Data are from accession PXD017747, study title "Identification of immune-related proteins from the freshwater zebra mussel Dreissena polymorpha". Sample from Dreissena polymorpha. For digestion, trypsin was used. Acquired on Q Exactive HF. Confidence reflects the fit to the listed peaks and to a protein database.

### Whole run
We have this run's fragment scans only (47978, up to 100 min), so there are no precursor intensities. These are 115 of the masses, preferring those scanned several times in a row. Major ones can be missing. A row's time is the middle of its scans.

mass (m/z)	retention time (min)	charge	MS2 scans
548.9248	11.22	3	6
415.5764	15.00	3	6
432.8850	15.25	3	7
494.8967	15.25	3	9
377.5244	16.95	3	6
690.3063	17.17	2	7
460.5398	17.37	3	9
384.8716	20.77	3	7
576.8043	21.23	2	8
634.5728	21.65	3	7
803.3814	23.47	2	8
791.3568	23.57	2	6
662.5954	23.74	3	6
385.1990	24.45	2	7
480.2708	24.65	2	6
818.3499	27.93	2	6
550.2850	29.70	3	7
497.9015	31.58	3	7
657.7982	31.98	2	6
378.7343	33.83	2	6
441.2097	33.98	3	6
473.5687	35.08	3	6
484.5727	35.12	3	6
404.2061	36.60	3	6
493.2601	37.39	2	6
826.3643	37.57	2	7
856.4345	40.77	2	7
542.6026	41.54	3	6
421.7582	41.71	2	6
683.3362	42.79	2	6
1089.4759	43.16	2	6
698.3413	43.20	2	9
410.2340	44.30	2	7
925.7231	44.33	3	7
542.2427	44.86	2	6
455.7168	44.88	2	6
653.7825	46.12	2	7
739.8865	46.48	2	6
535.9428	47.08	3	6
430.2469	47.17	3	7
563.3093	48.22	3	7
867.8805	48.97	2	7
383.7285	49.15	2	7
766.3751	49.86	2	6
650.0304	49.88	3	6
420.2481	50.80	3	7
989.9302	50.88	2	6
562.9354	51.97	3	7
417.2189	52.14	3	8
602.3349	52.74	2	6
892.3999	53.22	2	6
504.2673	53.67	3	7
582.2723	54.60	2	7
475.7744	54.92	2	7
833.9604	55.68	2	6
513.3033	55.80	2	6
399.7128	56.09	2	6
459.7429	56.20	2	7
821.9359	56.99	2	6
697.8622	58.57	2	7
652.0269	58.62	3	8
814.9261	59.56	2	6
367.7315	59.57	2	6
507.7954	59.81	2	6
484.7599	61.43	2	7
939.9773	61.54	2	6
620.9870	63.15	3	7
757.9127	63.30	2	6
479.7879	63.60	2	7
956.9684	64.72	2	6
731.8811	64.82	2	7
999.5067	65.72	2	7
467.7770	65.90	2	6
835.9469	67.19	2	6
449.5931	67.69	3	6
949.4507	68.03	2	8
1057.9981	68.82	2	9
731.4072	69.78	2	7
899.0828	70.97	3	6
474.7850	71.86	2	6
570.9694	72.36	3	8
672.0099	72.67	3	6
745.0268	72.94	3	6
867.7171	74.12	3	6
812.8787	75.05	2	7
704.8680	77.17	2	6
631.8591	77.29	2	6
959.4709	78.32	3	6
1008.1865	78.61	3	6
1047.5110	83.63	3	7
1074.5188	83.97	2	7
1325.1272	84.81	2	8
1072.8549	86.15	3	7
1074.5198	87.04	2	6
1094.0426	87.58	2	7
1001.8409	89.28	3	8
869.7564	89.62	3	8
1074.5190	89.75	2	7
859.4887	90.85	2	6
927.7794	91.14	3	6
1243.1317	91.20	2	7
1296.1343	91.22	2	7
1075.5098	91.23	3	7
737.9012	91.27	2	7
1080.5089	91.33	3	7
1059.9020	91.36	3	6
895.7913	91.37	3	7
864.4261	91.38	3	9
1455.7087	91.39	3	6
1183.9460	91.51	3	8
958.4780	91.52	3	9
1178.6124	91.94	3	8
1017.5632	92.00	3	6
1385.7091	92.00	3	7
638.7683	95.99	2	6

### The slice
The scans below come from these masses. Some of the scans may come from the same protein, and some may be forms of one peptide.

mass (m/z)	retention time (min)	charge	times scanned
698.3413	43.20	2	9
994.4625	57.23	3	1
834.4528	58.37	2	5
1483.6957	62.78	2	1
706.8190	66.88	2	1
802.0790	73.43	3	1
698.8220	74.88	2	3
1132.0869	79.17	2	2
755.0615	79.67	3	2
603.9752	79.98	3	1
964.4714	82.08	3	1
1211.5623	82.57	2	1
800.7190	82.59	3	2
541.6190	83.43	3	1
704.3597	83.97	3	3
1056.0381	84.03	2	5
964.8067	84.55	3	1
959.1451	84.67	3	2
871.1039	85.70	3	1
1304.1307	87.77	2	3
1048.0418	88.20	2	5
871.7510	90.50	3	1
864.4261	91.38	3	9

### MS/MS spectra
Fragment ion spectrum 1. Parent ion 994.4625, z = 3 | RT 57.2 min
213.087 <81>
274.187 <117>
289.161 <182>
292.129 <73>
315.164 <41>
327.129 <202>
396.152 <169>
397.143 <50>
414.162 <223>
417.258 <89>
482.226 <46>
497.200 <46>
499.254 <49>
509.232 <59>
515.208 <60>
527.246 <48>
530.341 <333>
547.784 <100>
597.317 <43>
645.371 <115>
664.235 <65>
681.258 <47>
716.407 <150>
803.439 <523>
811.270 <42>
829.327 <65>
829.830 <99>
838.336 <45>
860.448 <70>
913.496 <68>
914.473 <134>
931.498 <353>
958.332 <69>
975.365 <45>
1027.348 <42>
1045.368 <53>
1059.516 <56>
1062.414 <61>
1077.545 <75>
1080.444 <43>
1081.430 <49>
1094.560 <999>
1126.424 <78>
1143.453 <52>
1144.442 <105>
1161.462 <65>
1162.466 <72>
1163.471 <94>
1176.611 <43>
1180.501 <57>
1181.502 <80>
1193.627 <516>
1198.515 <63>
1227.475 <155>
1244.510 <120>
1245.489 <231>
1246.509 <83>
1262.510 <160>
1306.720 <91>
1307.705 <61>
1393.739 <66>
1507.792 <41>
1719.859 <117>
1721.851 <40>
Putative peptide: QDGGGEHM(ox)FSVTPDNSLVYQSADLKGGR (99%)
Marked peaks: 213.087: internal PD, 289.161: y_3, 292.129: internal YQ, 315.164: internal NSL, 327.129: internal PDN, 397.143: b_5-H2O, 414.162: internal PDNS, 417.258: y_4, 527.246: internal PDNSL, 530.341: y_5, 547.784: y_10(2+), 597.317: y_11(2+), 645.371: y_6, 664.235: b_7-NH3, 681.258: b_7, 716.407: y_7, 803.439: y_8, 811.270: b_8-NH3, 829.327: b_16-H2O(2+), 829.830: b_16-NH3(2+), 838.336: b_16(2+), 914.473: y_9-NH3, 931.498: y_9, 958.332: b_9-NH3, 975.365: b_9, 1045.368: b_10-NH3, 1077.545: y_20(2+), 1094.560: y_10, 1143.453: b_11-H2O, 1144.442: b_11-NH3, 1161.462: b_11, 1162.466: b_11 iso1, 1163.471: b_11 iso2, 1176.611: y_11-NH3, 1193.627: y_11, 1198.515: b_12-CH4SO, 1244.510: b_12-H2O, 1245.489: b_12-NH3, 1262.510: b_12, 1306.720: y_12, 1393.739: y_13, 1507.792: y_14, 1719.859: y_16

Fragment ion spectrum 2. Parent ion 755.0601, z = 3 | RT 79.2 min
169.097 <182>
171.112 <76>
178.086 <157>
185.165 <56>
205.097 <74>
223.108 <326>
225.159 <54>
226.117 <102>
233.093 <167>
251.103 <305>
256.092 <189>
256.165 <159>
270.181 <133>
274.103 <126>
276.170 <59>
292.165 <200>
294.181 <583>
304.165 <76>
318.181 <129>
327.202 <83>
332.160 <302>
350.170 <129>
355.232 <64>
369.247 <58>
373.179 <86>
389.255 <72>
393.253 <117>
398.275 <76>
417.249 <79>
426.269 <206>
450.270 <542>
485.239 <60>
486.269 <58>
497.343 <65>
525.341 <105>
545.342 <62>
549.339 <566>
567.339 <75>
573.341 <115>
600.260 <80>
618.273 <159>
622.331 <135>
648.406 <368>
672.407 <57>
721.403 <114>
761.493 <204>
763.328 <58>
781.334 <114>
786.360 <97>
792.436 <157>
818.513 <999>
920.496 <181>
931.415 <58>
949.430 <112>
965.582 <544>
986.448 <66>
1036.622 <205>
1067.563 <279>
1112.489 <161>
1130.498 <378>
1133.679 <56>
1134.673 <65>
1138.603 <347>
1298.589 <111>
Putative peptide: YSVYKTEDSGPAFGLVVGVFK (99%)
Marked peaks: 169.097: internal PA, 171.112: internal GL, 205.097: internal FG, 223.108: a_2, 226.117: internal GPA, 233.093: b_2-H2O, 251.103: b_2, 256.165: internal VVG, 270.181: internal GLV, 276.170: y_2-H2O, 292.165: internal YK, 294.181: y_2, 304.165: internal GVF, 318.181: internal FGL, 332.160: b_3-H2O, 350.170: b_3, 355.232: internal VVGV, 369.247: internal GLVV, 393.253: y_3, 417.249: internal FGLV, 450.270: y_4, 486.269: internal PAFGL, 549.339: y_5, 567.339: y_11(2+), 648.406: y_6, 761.493: y_7, 818.513: y_8, 965.582: y_9, 986.448: b_8, 1036.622: y_10, 1112.489: b_10-H2O, 1130.498: b_10, 1133.679: y_11, 1134.673: y_11 iso1, 1298.589: b_12
Probably mixed in: DSAVAFQAVAAFSAR, 2+, precursor 755.89. Ions: 274.103: b_3, 622.331: y_6, 721.403: y_7, 792.436: y_8, 920.496: y_9, 1067.563: y_10, 1138.603: y_11

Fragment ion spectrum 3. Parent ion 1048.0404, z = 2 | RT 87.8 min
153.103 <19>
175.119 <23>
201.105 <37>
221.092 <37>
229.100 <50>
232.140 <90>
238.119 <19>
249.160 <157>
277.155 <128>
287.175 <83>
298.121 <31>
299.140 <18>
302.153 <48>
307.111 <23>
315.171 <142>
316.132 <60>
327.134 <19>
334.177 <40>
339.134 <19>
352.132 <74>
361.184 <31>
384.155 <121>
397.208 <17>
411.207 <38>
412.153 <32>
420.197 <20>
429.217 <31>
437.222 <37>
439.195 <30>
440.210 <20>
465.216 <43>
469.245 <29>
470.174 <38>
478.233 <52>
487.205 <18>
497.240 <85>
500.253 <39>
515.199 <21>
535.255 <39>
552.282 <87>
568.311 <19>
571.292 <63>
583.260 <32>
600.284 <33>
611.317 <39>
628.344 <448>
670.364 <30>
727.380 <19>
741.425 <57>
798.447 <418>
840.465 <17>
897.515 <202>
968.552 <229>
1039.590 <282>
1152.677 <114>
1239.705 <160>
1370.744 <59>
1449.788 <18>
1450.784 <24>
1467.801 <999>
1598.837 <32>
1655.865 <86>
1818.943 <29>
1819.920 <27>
Putative peptide: LYYGMPMSLAAVGLPGLEGR (99%)
Marked peaks: 175.119: y_1, 201.105: internal MP-CO, 221.092: internal YG, 229.100: internal MP, 232.140: y_2, 249.160: a_2, 277.155: b_2, 298.121: internal PMS-H2O, 299.140: internal YY-CO, 316.132: internal PMS, 327.134: internal YY, 352.132: internal YGM, 361.184: y_3, 384.155: internal YYG, 397.208: internal PGLE, 429.217: internal PMSL, 469.245: a_4, 497.240: b_4, 500.253: internal PMSLA, 515.199: internal YYGM, 571.292: internal PMSLAA, 611.317: y_6-NH3, 628.344: y_6, 741.425: y_7, 798.447: y_8, 897.515: y_9, 968.552: y_10, 1039.590: y_11, 1152.677: y_12, 1239.705: y_13, 1370.744: y_14, 1449.788: y_15-H2O, 1450.784: y_15-NH3, 1467.801: y_15, 1598.837: y_16, 1655.865: y_17

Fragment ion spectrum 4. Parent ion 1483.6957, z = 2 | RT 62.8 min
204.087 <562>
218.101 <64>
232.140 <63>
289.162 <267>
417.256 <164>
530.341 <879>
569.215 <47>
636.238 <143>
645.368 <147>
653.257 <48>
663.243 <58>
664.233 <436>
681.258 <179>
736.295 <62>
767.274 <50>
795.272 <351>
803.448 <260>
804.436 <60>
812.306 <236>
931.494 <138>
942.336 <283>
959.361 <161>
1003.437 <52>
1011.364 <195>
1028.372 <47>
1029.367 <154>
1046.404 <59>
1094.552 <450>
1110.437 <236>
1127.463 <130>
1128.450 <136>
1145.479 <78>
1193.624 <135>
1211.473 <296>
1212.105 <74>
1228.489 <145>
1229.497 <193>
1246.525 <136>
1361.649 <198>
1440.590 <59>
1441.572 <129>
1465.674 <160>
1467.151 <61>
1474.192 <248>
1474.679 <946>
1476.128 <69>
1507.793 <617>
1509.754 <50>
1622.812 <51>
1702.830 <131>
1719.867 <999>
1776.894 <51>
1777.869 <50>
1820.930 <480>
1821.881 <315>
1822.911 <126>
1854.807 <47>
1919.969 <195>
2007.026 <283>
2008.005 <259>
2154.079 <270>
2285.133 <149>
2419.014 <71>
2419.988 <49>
Putative peptide: QDGGGEHMFSVTPDNSLVYQSADLKGGR with an M+1 precursor (99%)
Marked peaks: 232.140: y_2, 289.162: y_3, 417.256: y_4, 530.341: y_5, 645.368: y_6, 663.243: b_7-H2O, 664.233: b_7-NH3, 681.258: b_7, 795.272: b_8-NH3, 803.448: y_8, 812.306: b_8, 931.494: y_9, 942.336: b_9-NH3, 959.361: b_9, 1028.372: b_10-H2O, 1029.367: b_10-NH3, 1046.404: b_10, 1094.552: y_10, 1127.463: b_11-H2O, 1128.450: b_11-NH3, 1145.479: b_11, 1193.624: y_11, 1228.489: b_12-H2O, 1229.497: b_12-NH3, 1246.525: b_12, 1361.649: y_26(2+), 1440.590: b_14-H2O, 1441.572: b_14-NH3, 1474.192: parent-H2O(2+), 1474.679: parent-NH3(2+), 1507.793: y_14, 1622.812: y_15, 1702.830: y_16-NH3, 1719.867: y_16, 1820.930: y_17, 1854.807: b_18-NH3, 1919.969: y_18, 2007.026: y_19, 2154.079: y_20, 2285.133: y_21, 2419.014: b_23-NH3

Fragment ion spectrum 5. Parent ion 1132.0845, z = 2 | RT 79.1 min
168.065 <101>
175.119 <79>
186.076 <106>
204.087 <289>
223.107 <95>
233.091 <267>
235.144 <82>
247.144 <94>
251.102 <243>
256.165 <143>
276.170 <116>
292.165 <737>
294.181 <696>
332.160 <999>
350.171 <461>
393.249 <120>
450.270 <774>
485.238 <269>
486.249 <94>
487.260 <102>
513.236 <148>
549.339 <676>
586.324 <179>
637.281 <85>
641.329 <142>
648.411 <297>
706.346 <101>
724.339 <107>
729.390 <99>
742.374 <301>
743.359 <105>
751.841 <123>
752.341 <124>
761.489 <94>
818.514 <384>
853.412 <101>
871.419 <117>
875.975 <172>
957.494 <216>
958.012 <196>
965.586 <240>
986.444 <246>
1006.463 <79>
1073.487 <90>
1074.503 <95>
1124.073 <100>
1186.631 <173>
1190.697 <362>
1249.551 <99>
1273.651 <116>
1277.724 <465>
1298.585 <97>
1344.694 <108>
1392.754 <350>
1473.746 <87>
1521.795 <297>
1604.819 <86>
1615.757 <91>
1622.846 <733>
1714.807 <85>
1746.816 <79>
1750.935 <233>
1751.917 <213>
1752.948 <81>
The same neutral mass as scan 2, at another charge and at about the same time. Shared peaks include that scan's y_2, y_3, y_4, y_5, y_6, y_7, y_8 and y_9.
Putative peptide: YSVYKTEDSGPAFGLVVGVFK (99%)
Marked peaks: 223.107: a_2, 233.091: b_2-H2O, 247.144: internal VF, 251.102: b_2, 256.165: internal VVG, 276.170: y_2-H2O, 292.165: internal YK, 294.181: y_2, 332.160: b_3-H2O, 350.171: b_3, 393.249: y_3, 450.270: y_4, 485.238: a_4, 513.236: b_4, 549.339: y_5, 641.329: b_5, 648.411: y_6, 742.374: b_6, 751.841: b_14(2+), 752.341: b_14(2+) iso1, 761.489: y_7, 818.514: y_8, 853.412: b_7-H2O, 871.419: b_7, 875.975: y_17(2+), 957.494: y_18(2+), 965.586: y_9, 986.444: b_8, 1073.487: b_9, 1190.697: y_12, 1277.724: y_13, 1298.585: b_12, 1392.754: y_14, 1521.795: y_15, 1604.819: y_16-H2O, 1615.757: b_15, 1622.846: y_16, 1714.807: b_16, 1750.935: y_17

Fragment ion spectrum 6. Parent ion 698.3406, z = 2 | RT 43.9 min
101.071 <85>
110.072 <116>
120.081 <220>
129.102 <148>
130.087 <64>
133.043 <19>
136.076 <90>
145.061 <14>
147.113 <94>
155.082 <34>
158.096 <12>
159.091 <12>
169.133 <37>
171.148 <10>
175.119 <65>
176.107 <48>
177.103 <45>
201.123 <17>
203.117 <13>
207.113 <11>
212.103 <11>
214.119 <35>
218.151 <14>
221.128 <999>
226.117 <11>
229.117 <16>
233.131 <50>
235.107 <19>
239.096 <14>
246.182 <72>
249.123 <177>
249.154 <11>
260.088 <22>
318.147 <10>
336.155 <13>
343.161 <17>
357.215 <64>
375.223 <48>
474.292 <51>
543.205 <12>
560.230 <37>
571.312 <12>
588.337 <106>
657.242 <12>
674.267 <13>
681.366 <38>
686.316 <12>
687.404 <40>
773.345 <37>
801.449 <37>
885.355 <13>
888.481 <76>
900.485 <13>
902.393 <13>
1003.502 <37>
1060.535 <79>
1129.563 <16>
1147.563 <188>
Putative peptide: TFSGDSNVNVEVK (99%)
Marked peaks: 120.081: F immonium, 129.102: y_1-H2O, 130.087: y_1-NH3, 145.061: internal SG, 147.113: y_1, 201.123: internal VE-CO, 207.113: internal FS-CO, 214.119: internal NV, 221.128: a_2, 229.117: internal VE, 235.107: internal FS, 246.182: y_2, 249.123: b_2, 260.088: internal SGD, 318.147: b_3-H2O, 336.155: b_3, 343.161: internal NVE, 357.215: y_3-H2O, 375.223: y_3, 474.292: y_4, 571.312: y_5-NH3, 588.337: y_5, 687.404: y_6, 801.449: y_7, 888.481: y_8, 1003.502: y_9, 1060.535: y_10, 1147.563: y_11

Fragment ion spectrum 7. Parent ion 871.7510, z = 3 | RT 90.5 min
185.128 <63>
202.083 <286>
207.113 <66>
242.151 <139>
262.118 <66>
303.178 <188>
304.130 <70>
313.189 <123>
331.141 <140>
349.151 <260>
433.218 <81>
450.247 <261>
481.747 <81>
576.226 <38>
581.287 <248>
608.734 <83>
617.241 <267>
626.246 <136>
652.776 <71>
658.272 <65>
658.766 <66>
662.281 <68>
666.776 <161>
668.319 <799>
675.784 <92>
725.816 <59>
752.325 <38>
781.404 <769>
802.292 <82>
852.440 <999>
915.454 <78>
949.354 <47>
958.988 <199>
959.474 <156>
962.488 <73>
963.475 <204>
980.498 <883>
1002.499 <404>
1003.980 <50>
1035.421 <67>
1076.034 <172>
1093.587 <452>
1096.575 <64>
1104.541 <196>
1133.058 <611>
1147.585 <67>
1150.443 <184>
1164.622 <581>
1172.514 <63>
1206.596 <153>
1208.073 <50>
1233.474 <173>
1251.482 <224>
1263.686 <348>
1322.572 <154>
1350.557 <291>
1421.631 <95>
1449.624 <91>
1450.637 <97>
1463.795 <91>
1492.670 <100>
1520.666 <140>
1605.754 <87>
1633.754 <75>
Putative peptide: NSFGGFSSTQDTVVALQALSMFGAR plus a sodium ion in place of a proton (+21.982 Da), site not determined (90%)
Marked peaks: 185.128: internal AL, 202.083: b_2, 242.151: internal LQ, 262.118: internal FGG, 303.178: y_3, 313.189: internal ALQ, 331.141: b_3-H2O, 349.151: b_3, 433.218: y_4-NH3, 450.247: y_4, 481.747: y_9-H2O(2+), 581.287: y_5, 668.319: y_6, 781.404: y_7, 852.440: y_8, 958.988: y_18(2+), 962.488: y_9-H2O, 963.475: y_9-NH3, 980.498: y_9, 1002.499: y_19(2+), 1076.034: y_20(2+), 1093.587: y_10, 1104.541: y_21(2+), 1133.058: y_22(2+), 1147.585: y_11-NH3, 1150.443: b_11, 1164.622: y_11, 1206.596: y_23(2+), 1233.474: b_12-H2O, 1251.482: b_12, 1263.686: y_12, 1322.572: a_13, 1350.557: b_13, 1421.631: a_14, 1449.624: b_14, 1450.637: b_14 iso1, 1463.795: y_14, 1492.670: a_15, 1520.666: b_15, 1605.754: a_16, 1633.754: b_16

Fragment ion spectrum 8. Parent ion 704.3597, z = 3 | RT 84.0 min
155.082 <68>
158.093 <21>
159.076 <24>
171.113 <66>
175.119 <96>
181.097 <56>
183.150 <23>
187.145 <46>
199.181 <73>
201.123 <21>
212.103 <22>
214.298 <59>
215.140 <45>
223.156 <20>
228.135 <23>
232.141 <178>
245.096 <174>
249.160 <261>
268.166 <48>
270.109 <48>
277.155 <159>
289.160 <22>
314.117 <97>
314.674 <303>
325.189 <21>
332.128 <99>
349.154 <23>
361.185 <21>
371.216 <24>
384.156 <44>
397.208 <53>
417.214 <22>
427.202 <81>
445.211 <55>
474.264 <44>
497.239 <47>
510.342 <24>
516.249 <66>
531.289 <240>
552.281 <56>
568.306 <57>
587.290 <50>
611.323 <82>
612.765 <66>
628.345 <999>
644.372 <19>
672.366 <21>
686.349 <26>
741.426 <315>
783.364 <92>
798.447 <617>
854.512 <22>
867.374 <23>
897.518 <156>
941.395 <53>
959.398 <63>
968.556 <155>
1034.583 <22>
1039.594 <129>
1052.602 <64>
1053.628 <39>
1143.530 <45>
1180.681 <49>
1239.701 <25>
Compared with scan 3, this peptide measures about 15.99 Da heavier. The peaks in common include that scan's y_3, y_6, y_7, y_8, y_9, y_10, y_11 and y_13.
Putative peptide: LYYGMPM(ox)SLAAVGLPGLEGR (55%); alternatively LYYGM(ox)PMSLAAVGLPGLEGR (45%)
The fragments leave the site open.
Marked peaks, taking the likeliest candidate: 155.082: internal PG, 158.093: y_1-NH3, 171.113: internal AV, 175.119: y_1, 181.097: y_3(2+), 201.123: internal SL, 228.135: internal AVG, 232.141: y_2, 245.096: internal PM(ox), 249.160: a_2, 268.166: internal GLP, 277.155: b_2, 314.117: internal PM(ox)S-H2O, 314.674: y_6(2+), 325.189: internal GLPG, 332.128: internal PM(ox)S, 361.185: y_3, 371.216: y_7(2+), 384.156: internal YYG, 397.208: internal PGLE, 445.211: internal PM(ox)SL, 474.264: y_4, 497.239: b_4, 516.249: internal PM(ox)SLA, 531.289: y_5, 587.290: internal PM(ox)SLAA, 611.323: y_6-NH3, 628.345: y_6, 741.426: y_7, 798.447: y_8, 897.518: y_9, 941.395: b_8-H2O, 959.398: b_8, 968.556: y_10, 1039.594: y_11, 1143.530: b_10, 1239.701: y_13

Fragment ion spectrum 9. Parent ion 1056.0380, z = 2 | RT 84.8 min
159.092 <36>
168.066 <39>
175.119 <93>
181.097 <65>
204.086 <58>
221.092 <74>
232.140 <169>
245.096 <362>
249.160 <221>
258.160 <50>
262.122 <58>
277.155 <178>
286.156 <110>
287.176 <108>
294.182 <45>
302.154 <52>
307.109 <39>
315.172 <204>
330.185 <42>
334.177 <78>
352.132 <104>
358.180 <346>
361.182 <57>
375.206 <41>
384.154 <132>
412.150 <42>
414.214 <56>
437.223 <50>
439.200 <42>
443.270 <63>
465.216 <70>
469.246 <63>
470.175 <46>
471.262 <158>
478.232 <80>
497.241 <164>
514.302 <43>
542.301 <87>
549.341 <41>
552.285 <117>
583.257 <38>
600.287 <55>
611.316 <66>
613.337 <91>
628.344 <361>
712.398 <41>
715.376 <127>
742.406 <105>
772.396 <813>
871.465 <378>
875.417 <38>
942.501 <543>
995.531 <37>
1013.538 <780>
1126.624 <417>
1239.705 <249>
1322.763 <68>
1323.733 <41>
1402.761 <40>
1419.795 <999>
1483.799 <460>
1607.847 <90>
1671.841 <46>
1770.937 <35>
Compared with scan 3, this peptide measures about 16.00 Da heavier. Recurring here: scan 3's b_2, b_4, y_1, y_2, y_3, y_6 and y_13. Shifted by that mass: that scan's y_15 to 1483.799, y_17 to 1671.841.
Putative peptide: LYYGMPM(ox)SLAAVGLPGLEGR (80%); alternatively LYYGMPM(ox)LSAAVGLPGLEGR (5%)
The order of two neighbouring residues is in doubt.
Marked peaks, taking the likeliest candidate: 175.119: y_1, 232.140: y_2, 249.160: a_2, 277.155: b_2, 352.132: internal YGM, 361.182: y_3, 384.154: internal YYG, 469.246: a_4, 497.241: b_4, 611.316: y_6-NH3, 628.344: y_6, 742.406: y_15(2+), 1239.705: y_13, 1419.795: y_15-CH4SO, 1483.799: y_15, 1607.847: y_17-CH4SO, 1671.841: y_17

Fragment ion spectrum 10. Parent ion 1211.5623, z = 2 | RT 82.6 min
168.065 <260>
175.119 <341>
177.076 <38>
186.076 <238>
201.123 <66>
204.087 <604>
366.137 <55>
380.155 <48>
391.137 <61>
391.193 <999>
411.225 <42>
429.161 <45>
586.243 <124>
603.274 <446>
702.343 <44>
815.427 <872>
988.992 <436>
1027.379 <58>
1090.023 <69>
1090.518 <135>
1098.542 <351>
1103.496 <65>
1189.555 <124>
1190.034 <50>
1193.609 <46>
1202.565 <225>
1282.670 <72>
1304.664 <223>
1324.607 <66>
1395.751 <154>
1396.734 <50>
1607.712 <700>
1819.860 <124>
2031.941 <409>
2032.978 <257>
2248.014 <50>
Putative peptide: unidentified

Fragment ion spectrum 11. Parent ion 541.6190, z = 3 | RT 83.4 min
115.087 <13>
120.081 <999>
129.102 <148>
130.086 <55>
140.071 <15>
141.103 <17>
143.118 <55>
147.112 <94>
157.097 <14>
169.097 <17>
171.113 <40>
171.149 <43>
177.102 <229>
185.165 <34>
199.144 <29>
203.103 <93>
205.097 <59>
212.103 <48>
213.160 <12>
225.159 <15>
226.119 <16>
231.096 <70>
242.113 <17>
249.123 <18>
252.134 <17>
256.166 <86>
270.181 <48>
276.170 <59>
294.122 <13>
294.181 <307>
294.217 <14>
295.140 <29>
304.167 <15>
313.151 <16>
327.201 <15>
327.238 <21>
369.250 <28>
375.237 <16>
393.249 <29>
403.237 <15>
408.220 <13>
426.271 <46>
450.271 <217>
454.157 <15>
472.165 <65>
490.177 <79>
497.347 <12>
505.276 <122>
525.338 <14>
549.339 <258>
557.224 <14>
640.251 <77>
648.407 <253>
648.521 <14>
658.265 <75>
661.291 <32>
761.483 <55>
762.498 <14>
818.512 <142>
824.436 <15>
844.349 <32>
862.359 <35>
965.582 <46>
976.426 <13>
Compared with scan 5, the neutral mass is about 640.32 Da lighter. Shared peaks include scan 5's y_2, y_3, y_4, y_5, y_6, y_8 and y_9. Moved by the same mass: scan 5's b_7 to 231.096 (b_2 here), b_12 to 658.265 (b_7 here).
Putative peptide: TEDSGPAFGLVVGVFK (99%)
Marked peaks: 120.081: F immonium, 129.102: y_1-H2O, 130.086: y_1-NH3, 141.103: internal PA-CO, 143.118: internal GL-CO, 147.112: y_1, 157.097: internal VG, 169.097: internal PA, 171.113: internal GL, 171.149: internal VV-CO, 177.102: internal FG-CO, 185.165: internal LV-CO, 199.144: internal VV, 203.103: a_2, 205.097: internal FG, 213.160: internal LV, 226.119: internal GPA, 231.096: b_2, 242.113: internal SGP, 256.166: internal VVG, 270.181: internal GLV, 276.170: y_2-H2O, 294.181: y_2, 304.167: internal GVF, 313.151: internal SGPA, 369.250: internal GLVV, 375.237: y_3-H2O, 393.249: y_3, 450.271: y_4, 472.165: b_5-H2O, 490.177: b_5, 549.339: y_5, 640.251: b_7-H2O, 648.407: y_6, 658.265: b_7, 818.512: y_8, 844.349: b_9-H2O, 862.359: b_9, 965.582: y_9

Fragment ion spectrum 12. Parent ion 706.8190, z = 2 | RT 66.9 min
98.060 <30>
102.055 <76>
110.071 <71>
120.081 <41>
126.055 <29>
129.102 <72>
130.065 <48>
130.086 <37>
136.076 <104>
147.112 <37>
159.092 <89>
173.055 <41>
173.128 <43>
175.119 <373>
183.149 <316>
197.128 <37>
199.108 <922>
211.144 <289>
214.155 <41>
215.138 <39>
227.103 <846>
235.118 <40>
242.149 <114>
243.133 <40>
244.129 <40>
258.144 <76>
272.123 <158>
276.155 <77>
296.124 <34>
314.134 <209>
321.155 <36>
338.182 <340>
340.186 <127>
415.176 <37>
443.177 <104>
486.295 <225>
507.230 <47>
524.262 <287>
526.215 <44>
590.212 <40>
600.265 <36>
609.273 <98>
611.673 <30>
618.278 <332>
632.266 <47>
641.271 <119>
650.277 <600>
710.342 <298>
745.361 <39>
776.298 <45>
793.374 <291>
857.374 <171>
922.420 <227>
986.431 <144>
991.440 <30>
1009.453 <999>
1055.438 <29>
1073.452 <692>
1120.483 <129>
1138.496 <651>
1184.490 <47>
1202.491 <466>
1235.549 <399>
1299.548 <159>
Putative peptide: IPESEM(ox)WWYR (99%)
Marked peaks: 102.055: E immonium, 136.076: Y immonium, 159.092: W immonium, 175.119: y_1, 183.149: a_2, 199.108: internal PE-CO, 211.144: b_2, 227.103: internal PE, 296.124: internal PES-H2O, 314.134: internal PES, 321.155: y_2-NH3, 338.182: y_2, 340.186: b_3, 443.177: internal PESE, 507.230: y_3-NH3, 524.262: y_3, 590.212: internal PESEM(ox), 618.278: y_9-CH4SO(2+), 641.271: y_9-H2O(2+), 650.277: y_9(2+), 710.342: y_4, 793.374: y_5-CH4SO, 857.374: y_5, 922.420: y_6-CH4SO, 1009.453: y_7-CH4SO, 1055.438: y_7-H2O, 1073.452: y_7, 1138.496: y_8-CH4SO, 1184.490: y_8-H2O, 1202.491: y_8, 1235.549: y_9-CH4SO, 1299.548: y_9

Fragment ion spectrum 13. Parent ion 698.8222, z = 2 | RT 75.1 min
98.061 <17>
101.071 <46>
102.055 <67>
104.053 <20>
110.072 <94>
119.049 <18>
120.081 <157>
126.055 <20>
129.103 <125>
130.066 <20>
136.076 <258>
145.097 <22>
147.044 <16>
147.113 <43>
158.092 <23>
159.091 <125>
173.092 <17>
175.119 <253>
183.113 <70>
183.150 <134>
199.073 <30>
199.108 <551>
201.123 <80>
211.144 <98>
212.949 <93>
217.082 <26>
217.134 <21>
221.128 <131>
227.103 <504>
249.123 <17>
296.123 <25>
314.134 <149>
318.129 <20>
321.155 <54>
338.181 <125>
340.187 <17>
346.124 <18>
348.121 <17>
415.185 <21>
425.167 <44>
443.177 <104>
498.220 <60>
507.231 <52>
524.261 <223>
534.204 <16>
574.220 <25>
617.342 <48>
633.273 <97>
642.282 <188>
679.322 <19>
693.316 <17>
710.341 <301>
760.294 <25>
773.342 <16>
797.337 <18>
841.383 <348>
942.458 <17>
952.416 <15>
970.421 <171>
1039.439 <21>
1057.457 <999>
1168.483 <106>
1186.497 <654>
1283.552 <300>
Relative to scan 12, this peptide measures about 15.99 Da lighter. Recurring here: that scan's b_2, b_3, y_1, y_2, y_3 and y_4. Shifted by that mass, divided by the ion's charge: that scan's y_5 to 841.383, y_7 to 1057.457, y_8 to 1186.497, y_9 to 1283.552, y_9(2+) to 642.282.
Putative peptide: IPESEMWWYR (99%)
Marked peaks: 102.055: E immonium, 104.053: M immonium, 136.076: Y immonium, 158.092: y_1-NH3, 159.091: W immonium, 175.119: y_1, 183.150: a_2, 199.073: internal ES-H2O, 199.108: internal PE-CO, 211.144: b_2, 217.082: internal ES, 227.103: internal PE, 296.123: internal PES-H2O, 314.134: internal PES, 318.129: internal MW, 321.155: y_2-NH3, 338.181: y_2, 340.187: b_3, 346.124: internal ESE, 348.121: internal SEM, 443.177: internal PESE, 507.231: y_3-NH3, 524.261: y_3, 534.204: internal SEMW, 574.220: internal PESEM, 633.273: y_9-H2O(2+), 642.282: y_9(2+), 693.316: y_4-NH3, 710.341: y_4, 760.294: internal PESEMW, 841.383: y_5, 952.416: y_6-H2O, 970.421: y_6, 1039.439: y_7-H2O, 1057.457: y_7, 1168.483: y_8-H2O, 1186.497: y_8, 1283.552: y_9

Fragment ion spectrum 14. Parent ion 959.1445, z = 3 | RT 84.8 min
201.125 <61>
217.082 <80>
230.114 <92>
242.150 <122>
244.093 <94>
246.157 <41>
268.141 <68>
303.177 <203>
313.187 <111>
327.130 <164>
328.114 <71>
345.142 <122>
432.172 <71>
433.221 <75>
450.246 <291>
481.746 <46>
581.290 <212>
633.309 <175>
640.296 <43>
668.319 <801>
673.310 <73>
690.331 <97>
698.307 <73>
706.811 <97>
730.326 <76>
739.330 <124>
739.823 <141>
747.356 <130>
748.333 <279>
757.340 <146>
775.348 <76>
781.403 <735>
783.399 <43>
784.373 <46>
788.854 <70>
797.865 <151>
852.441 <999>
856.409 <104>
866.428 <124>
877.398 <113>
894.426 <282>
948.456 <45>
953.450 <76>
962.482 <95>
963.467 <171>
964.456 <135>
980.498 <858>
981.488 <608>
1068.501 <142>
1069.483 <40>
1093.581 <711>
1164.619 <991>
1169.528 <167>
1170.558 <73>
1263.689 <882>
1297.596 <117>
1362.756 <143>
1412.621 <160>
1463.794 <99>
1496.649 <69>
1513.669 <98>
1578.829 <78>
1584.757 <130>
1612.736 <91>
Against scan 7, the neutral mass is about 262.18 Da heavier. Recurring here: that scan's y_6, y_7, y_8, y_9, y_10, y_11, y_12 and y_14. Shifted by that mass: scan 7's b_11 to 1412.621 (b_13 here), b_12 to 1513.669 (b_14 here), b_13 to 1612.736 (b_15 here).
Putative peptide: QRNSFGGFSSTQDTVVALQALSMFGAR (99%)
Marked peaks: 201.125: internal TV, 217.082: internal DT, 230.114: internal TQ, 242.150: internal LQ, 244.093: internal QD, 246.157: y_2, 268.141: b_2-NH3, 303.177: y_3, 313.187: internal ALQ, 327.130: internal TQD-H2O, 345.142: internal TQD, 432.172: internal STQD, 433.221: y_4-NH3, 450.246: y_4, 481.746: y_9-H2O(2+), 581.290: y_5, 633.309: b_5, 640.296: b_12-H2O(2+), 668.319: y_6, 673.310: b_6-NH3, 690.331: b_6, 698.307: b_13-NH3(2+), 706.811: b_13(2+), 730.326: b_7-NH3, 747.356: b_7, 748.333: b_14-H2O(2+), 757.340: b_14(2+), 781.403: y_7, 797.865: b_15-H2O(2+), 852.441: y_8, 856.409: b_16(2+), 866.428: a_8, 877.398: b_8-NH3, 894.426: b_8, 962.482: y_9-H2O, 963.467: y_9-NH3, 980.498: y_9, 1093.581: y_10, 1164.619: y_11, 1169.528: b_11, 1263.689: y_12, 1297.596: b_12, 1362.756: y_13, 1412.621: b_13, 1463.794: y_14, 1496.649: b_14-NH3, 1513.669: b_14, 1578.829: y_15, 1612.736: b_15

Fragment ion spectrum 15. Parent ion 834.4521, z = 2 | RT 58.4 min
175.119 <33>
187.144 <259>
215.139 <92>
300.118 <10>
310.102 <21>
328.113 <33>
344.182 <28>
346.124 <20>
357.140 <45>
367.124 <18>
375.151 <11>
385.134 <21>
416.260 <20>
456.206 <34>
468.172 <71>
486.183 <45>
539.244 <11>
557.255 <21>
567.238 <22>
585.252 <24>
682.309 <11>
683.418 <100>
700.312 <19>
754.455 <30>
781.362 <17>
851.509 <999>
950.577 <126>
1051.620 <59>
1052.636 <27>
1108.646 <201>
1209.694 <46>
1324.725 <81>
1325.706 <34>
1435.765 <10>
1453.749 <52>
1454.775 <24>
Putative peptide: TIEN(deam)TGTVPAPAVQIR (99%)
Marked peaks: 175.119: y_1, 187.144: a_2, 215.139: b_2, 328.113: internal EN(deam)T-H2O, 344.182: b_3, 346.124: internal EN(deam)T, 375.151: internal N(deam)TGT, 416.260: y_3, 683.418: y_6, 700.312: b_7-H2O, 754.455: y_7, 851.509: y_8, 950.577: y_9, 1051.620: y_10, 1108.646: y_11, 1209.694: y_12, 1324.725: y_13

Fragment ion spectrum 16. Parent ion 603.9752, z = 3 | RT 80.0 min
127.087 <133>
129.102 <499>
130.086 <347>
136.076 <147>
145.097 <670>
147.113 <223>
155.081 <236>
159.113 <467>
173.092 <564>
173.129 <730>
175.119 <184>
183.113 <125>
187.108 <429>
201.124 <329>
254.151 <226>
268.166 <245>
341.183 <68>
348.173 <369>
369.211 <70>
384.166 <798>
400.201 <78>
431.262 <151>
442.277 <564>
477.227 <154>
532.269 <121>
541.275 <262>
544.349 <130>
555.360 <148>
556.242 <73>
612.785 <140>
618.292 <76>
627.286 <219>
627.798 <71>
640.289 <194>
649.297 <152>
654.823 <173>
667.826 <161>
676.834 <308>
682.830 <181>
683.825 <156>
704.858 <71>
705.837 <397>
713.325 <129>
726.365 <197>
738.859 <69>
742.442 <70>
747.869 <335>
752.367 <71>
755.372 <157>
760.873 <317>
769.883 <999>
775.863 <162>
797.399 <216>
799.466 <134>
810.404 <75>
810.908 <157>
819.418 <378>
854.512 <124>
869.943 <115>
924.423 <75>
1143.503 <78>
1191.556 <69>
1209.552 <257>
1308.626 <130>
Putative peptide: ATVSVVGDIMGPTLGNLK plus a calcium ion in place of two protons (+37.947 Da), site not determined (90%)
Marked peaks: 129.102: y_1-H2O, 130.086: y_1-NH3, 145.097: a_2, 147.113: y_1, 155.081: b_2-H2O, 173.092: b_2, 254.151: b_3-H2O, 341.183: b_4-H2O, 369.211: internal GPTL, 431.262: y_4, 544.349: y_5, 618.292: y_12-H2O(2+), 667.826: y_13-H2O(2+), 676.834: y_13(2+), 726.365: y_14(2+), 742.442: y_7, 760.873: y_15-H2O(2+), 769.883: y_15(2+), 799.466: y_8, 810.404: y_16-H2O(2+), 810.908: y_16-NH3(2+), 819.418: y_16(2+), 869.943: y_17(2+)

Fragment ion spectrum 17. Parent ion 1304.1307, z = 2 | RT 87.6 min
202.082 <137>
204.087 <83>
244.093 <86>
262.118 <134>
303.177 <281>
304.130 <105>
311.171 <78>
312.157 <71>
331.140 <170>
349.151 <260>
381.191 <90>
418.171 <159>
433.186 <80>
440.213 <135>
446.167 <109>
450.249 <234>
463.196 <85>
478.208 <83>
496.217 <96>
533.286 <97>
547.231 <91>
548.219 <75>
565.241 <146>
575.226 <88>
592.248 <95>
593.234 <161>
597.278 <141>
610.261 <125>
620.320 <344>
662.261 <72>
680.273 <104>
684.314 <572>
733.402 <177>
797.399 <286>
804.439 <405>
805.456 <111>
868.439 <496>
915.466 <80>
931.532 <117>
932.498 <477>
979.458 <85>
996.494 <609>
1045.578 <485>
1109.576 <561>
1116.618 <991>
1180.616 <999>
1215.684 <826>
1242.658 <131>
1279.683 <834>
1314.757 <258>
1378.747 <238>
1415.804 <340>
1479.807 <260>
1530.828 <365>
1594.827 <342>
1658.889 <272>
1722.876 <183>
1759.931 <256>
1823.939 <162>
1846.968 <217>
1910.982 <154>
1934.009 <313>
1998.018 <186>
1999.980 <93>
Against scan 7, the neutral mass is about 5.98 Da lighter. The peaks in common include that scan's b_2, b_3, y_3 and y_4.
Putative peptide: NSFGGFSSTQDTVVALQALSM(ox)FGAR (99%)
Marked peaks: 202.082: b_2, 244.093: internal QD, 262.118: internal FGG, 303.177: y_3, 331.140: b_3-H2O, 349.151: b_3, 446.167: b_5-NH3, 450.249: y_4, 463.196: b_5, 533.286: y_5-CH4SO, 592.248: b_6-H2O, 593.234: b_6-NH3, 597.278: y_5, 610.261: b_6, 680.273: b_7-NH3, 684.314: y_6, 733.402: y_7-CH4SO, 797.399: y_7, 804.439: y_8-CH4SO, 868.439: y_8, 932.498: y_9-CH4SO, 979.458: y_9-NH3, 996.494: y_9, 1045.578: y_10-CH4SO, 1109.576: y_10, 1116.618: y_11-CH4SO, 1180.616: y_11, 1215.684: y_12-CH4SO, 1279.683: y_12, 1314.757: y_13-CH4SO, 1378.747: y_13, 1415.804: y_14-CH4SO, 1479.807: y_14, 1530.828: y_15-CH4SO, 1594.827: y_15, 1658.889: y_16-CH4SO, 1722.876: y_16, 1759.931: y_17-CH4SO, 1823.939: y_17, 1846.968: y_18-CH4SO, 1910.982: y_18, 1934.009: y_19-CH4SO, 1998.018: y_19

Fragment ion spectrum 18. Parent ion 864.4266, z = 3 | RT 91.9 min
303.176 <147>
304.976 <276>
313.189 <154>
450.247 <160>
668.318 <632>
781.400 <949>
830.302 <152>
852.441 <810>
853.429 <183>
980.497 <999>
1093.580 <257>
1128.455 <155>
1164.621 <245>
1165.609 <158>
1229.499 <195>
Compared with scan 17, this peptide measures about 15.99 Da lighter. Recurring here: scan 17's y_3 and y_4. Moved by the same mass: that scan's y_6 to 668.318, y_7 to 781.400, y_8 to 852.441, y_9 to 980.497, y_10 to 1093.580.
Putative peptide: NSFGGFSSTQDTVVALQALSMFGAR (90%)
Marked peaks: 303.176: y_3, 313.189: internal ALQ, 450.247: y_4, 668.318: y_6, 781.400: y_7, 852.441: y_8, 980.497: y_9, 1093.580: y_10, 1128.455: b_11, 1164.621: y_11, 1229.499: b_12

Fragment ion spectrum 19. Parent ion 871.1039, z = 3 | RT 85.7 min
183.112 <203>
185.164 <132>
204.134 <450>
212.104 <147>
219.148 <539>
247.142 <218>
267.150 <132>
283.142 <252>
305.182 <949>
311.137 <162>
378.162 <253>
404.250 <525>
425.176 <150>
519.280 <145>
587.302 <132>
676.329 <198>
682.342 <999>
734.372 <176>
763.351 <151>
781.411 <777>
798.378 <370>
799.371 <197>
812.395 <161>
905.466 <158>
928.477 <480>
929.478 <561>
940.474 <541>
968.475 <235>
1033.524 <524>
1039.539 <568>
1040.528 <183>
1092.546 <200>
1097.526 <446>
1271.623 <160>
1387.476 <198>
Putative peptide: M(ox)PLSKLRVEMADMYFVYDVTGK with an M+2 precursor (55%); alternatively MPLSKLRVEMADM(ox)YFVYDVTGK with an M+2 precursor (20%); alternatively MPLSKLRVEM(ox)ADMYFVYDVTGK with an M+2 precursor (15%)
The fragments leave the site open.
Marked peaks, taking the likeliest candidate: 204.134: y_2, 305.182: y_3, 404.250: y_4, 519.280: y_5, 682.342: y_6, 781.411: y_7, 928.477: y_8, 929.478: y_8 iso1

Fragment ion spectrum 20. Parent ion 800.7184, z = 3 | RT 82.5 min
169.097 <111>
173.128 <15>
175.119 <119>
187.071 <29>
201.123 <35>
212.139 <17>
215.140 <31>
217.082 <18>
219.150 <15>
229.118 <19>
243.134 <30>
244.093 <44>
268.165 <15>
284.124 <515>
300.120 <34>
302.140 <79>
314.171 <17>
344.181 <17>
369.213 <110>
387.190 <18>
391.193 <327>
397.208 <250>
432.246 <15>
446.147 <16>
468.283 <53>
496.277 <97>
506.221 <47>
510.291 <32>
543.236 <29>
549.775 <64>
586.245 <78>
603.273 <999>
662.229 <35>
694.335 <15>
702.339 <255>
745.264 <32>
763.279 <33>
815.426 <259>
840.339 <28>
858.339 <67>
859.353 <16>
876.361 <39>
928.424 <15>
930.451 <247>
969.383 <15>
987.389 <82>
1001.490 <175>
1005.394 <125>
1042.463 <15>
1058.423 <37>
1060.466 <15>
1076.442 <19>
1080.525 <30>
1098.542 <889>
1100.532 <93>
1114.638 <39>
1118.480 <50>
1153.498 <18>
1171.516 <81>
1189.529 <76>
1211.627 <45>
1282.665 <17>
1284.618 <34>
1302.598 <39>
Putative peptide: GGESDSETIELALPADLVPDSER (99%)
Marked peaks: 169.097: internal PA, 175.119: y_1, 187.071: internal GE, 201.123: internal DL-CO, 215.140: internal TI, 217.082: internal ES, 229.118: internal DL, 243.134: internal IE, 244.093: b_3, 284.124: internal PAD, 300.120: internal PDS, 302.140: y_5(2+), 314.171: internal ELA, 344.181: internal ETI, 391.193: y_3, 397.208: internal LPAD, 446.147: b_5, 496.277: internal PADLV, 506.221: y_4, 549.775: y_10(2+), 586.245: y_5-NH3, 603.273: y_5, 662.229: b_7, 702.339: y_6, 745.264: b_8-H2O, 763.279: b_8, 815.426: y_7, 876.361: b_9, 930.451: y_8, 987.389: b_10-H2O, 1001.490: y_9, 1005.394: b_10, 1080.525: y_10-H2O, 1098.542: y_10, 1118.480: b_11, 1171.516: b_12-H2O, 1189.529: b_12, 1211.627: y_11, 1282.665: y_12, 1302.598: b_13

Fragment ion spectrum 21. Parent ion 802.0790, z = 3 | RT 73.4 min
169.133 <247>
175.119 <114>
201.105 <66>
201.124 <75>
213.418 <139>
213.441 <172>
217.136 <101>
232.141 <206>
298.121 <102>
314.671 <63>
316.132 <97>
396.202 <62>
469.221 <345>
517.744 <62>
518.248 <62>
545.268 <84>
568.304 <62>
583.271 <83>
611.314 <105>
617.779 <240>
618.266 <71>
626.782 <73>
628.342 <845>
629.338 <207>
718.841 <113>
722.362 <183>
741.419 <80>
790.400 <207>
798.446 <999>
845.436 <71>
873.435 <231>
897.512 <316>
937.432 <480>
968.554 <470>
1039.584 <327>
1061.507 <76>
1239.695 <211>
Relative to scan 3, this peptide measures about 309.15 Da heavier. Recurring here: scan 3's y_2, y_6, y_7, y_8, y_9, y_10, y_11 and y_13.
Putative peptide: HRLYYGM(ox)PMSLAAVGLPGLEGR (99%)
Marked peaks: 175.119: y_1, 201.124: internal SL, 232.141: y_2, 298.121: internal PMS-H2O, 314.671: y_6(2+), 316.132: internal PMS, 469.221: b_7(2+), 517.744: b_8(2+), 518.248: b_8(2+) iso1, 583.271: b_9(2+), 611.314: y_6-NH3, 617.779: b_10-H2O(2+), 618.266: b_10-NH3(2+), 626.782: b_10(2+), 628.342: y_6, 718.841: b_12(2+), 741.419: y_7, 790.400: b_6, 798.446: y_8, 873.435: b_7-CH4SO, 897.512: y_9, 937.432: b_7, 968.554: y_10, 1039.584: y_11, 1239.695: y_13

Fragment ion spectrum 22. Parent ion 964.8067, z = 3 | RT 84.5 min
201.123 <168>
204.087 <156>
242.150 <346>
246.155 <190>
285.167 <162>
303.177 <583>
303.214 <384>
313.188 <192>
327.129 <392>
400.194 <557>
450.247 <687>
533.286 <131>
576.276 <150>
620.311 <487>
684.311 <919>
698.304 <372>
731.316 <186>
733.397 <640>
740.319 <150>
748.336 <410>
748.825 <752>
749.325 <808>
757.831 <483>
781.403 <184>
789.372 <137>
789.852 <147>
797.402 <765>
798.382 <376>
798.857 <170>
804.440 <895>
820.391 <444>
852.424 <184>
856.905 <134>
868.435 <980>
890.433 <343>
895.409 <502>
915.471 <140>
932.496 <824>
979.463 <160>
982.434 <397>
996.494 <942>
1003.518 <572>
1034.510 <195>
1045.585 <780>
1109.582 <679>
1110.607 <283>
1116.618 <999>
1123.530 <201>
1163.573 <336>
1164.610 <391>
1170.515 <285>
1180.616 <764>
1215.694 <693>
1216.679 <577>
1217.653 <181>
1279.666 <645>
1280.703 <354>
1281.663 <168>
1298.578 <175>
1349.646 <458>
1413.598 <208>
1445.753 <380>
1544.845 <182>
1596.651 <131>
Compared with scan 14, this peptide measures about 16.99 Da heavier. The peaks in common include that scan's y_2, y_3 and y_4.
Putative peptide: QRN(deam)SFGGFSSTQDTVVALQALSM(ox)FGAR (75%); alternatively Q(deam)RNSFGGFSSTQDTVVALQALSM(ox)FGAR (20%)
The fragments leave the site open.
Marked peaks, taking the likeliest candidate: 201.123: internal TV, 242.150: internal LQ, 246.155: y_2, 285.167: b_2, 303.177: y_3, 313.188: internal ALQ, 400.194: b_3, 450.247: y_4, 533.286: y_5-CH4SO, 620.311: y_6-CH4SO, 684.311: y_6, 698.304: b_13-H2O(2+), 731.316: b_7-NH3, 733.397: y_7-CH4SO, 748.336: b_7, 748.825: b_14-H2O(2+), 749.325: b_14-NH3(2+), 757.831: b_14(2+), 797.402: y_7, 798.857: b_15-NH3(2+), 804.440: y_8-CH4SO, 856.905: b_16(2+), 868.435: y_8, 895.409: b_8, 932.496: y_9-CH4SO, 979.463: y_9-NH3, 982.434: b_9, 996.494: y_9, 1045.585: y_10-CH4SO, 1109.582: y_10, 1116.618: y_11-CH4SO, 1163.573: y_11-NH3, 1170.515: b_11, 1180.616: y_11, 1279.666: y_12, 1298.578: b_12, 1413.598: b_13

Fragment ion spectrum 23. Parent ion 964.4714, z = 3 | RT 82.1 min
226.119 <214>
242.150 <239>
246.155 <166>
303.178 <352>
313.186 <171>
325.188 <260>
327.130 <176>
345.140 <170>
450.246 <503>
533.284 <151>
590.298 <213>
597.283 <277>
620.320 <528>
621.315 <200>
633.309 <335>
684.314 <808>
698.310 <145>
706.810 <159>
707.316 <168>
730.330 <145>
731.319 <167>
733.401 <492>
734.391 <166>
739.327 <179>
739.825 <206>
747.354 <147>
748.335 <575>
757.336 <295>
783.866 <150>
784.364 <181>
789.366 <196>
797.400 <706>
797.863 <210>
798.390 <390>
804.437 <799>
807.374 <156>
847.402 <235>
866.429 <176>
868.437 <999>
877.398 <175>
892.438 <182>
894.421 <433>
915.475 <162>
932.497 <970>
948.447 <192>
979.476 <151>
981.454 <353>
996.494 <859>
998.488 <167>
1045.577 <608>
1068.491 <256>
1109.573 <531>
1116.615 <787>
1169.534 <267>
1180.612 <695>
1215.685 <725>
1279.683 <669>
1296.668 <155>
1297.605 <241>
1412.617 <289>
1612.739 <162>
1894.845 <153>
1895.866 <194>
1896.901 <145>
Compared with scan 14, this peptide measures about 15.98 Da heavier. Shared peaks include that scan's b_12, b_13, b_13(2+), b_14(2+), b_15, y_2, y_3 and y_4. Shifted by that mass: that scan's y_5 to 597.283, y_6 to 684.314, y_7 to 797.400, y_8 to 868.437, y_9 to 996.494.
Putative peptide: QRNSFGGFSSTQDTVVALQALSM(ox)FGAR (98%)
Marked peaks: 242.150: internal LQ, 246.155: y_2, 303.178: y_3, 313.186: internal ALQ, 327.130: internal TQD-H2O, 345.140: internal TQD, 450.246: y_4, 533.284: y_5-CH4SO, 597.283: y_5, 633.309: b_5, 684.314: y_6, 706.810: b_13(2+), 707.316: b_13(2+) iso1, 730.330: b_7-NH3, 733.401: y_7-CH4SO, 747.354: b_7, 748.335: b_14-H2O(2+), 757.336: b_14(2+), 797.400: y_7, 797.863: b_15-H2O(2+), 804.437: y_8-CH4SO, 847.402: b_16-H2O(2+), 866.429: a_8, 868.437: y_8, 877.398: b_8-NH3, 894.421: b_8, 932.497: y_9-CH4SO, 979.476: y_9-NH3, 981.454: b_9, 996.494: y_9, 1045.577: y_10-CH4SO, 1068.491: b_10, 1109.573: y_10, 1116.615: y_11-CH4SO, 1169.534: b_11, 1180.612: y_11, 1215.685: y_12-CH4SO, 1279.683: y_12, 1297.605: b_12, 1412.617: b_13, 1612.739: b_15

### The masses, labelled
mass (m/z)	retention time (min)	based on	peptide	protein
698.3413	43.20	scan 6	TFSGDSNVNVEVK	Uncharacterized protein (A0A9D4QKP6)
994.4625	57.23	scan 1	QDGGGEHM(ox)FSVTPDNSLVYQSADLKGGR	Uncharacterized protein (A0A9D4QKP6)
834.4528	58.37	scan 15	TIEN(deam)TGTVPAPAVQIR	Uncharacterized protein (A0A9D4QKP6)
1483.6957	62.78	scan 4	QDGGGEHMFSVTPDNSLVYQSADLKGGR with an M+1 precursor	Uncharacterized protein (A0A9D4QKP6)
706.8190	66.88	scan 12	IPESEM(ox)WWYR	Uncharacterized protein (A0A9D4QKP6)
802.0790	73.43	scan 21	HRLYYGM(ox)PMSLAAVGLPGLEGR	Uncharacterized protein (A0A9D4QKP6)
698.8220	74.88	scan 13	IPESEMWWYR	Uncharacterized protein (A0A9D4QKP6)
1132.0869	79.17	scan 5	YSVYKTEDSGPAFGLVVGVFK	Uncharacterized protein (A0A9D4QKP6)
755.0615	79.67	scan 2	YSVYKTEDSGPAFGLVVGVFK	Uncharacterized protein (A0A9D4QKP6)
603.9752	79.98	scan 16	ATVSVVGDIMGPTLGNLK with a calcium ion in place of two protons (+37.947 Da) (unlocalised)	Uncharacterized protein (A0A9D4QKP6)
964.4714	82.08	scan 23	QRNSFGGFSSTQDTVVALQALSM(ox)FGAR	Uncharacterized protein (A0A9D4QKP6)
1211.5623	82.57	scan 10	unassigned	-
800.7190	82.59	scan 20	GGESDSETIELALPADLVPDSER	Uncharacterized protein (A0A9D4QKP6)
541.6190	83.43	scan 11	TEDSGPAFGLVVGVFK	Uncharacterized protein (A0A9D4QKP6)
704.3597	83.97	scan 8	LYYGMPM(ox)SLAAVGLPGLEGR (site uncertain)	Uncharacterized protein (A0A9D4QKP6)
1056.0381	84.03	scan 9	LYYGMPM(ox)SLAAVGLPGLEGR (uncertain)	Uncharacterized protein (A0A9D4QKP6), if the peptide is right
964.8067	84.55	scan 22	QRN(deam)SFGGFSSTQDTVVALQALSM(ox)FGAR (site uncertain)	Uncharacterized protein (A0A9D4QKP6)
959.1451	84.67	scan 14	QRNSFGGFSSTQDTVVALQALSMFGAR	Uncharacterized protein (A0A9D4QKP6)
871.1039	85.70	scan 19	M(ox)PLSKLRVEMADMYFVYDVTGK with an M+2 precursor (site uncertain)	Uncharacterized protein (A0A9D4QKP6)
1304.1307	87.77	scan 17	NSFGGFSSTQDTVVALQALSM(ox)FGAR	Uncharacterized protein (A0A9D4QKP6)
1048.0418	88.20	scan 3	LYYGMPMSLAAVGLPGLEGR	Uncharacterized protein (A0A9D4QKP6)
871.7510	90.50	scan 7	NSFGGFSSTQDTVVALQALSMFGAR + a sodium ion in place of a proton (+21.982 Da) (site open)	Uncharacterized protein (A0A9D4QKP6)
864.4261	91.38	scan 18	NSFGGFSSTQDTVVALQALSMFGAR	Uncharacterized protein (A0A9D4QKP6)

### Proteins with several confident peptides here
- Scans 1, 2, 3, 4, 5, 6, 7, 8, 11, 12, 13, 14, 15, 16, 17, 18, 19, 20, 21, 22 and 23: 13 peptides of Uncharacterized protein (DPMN_108189, A0A9D4QKP6). These scans cover residues 1-22, 51-72, 85-100, 292-332, 559-568, 604-671 and 691-711 of its 1010 residues. Scan 9 may belong here too.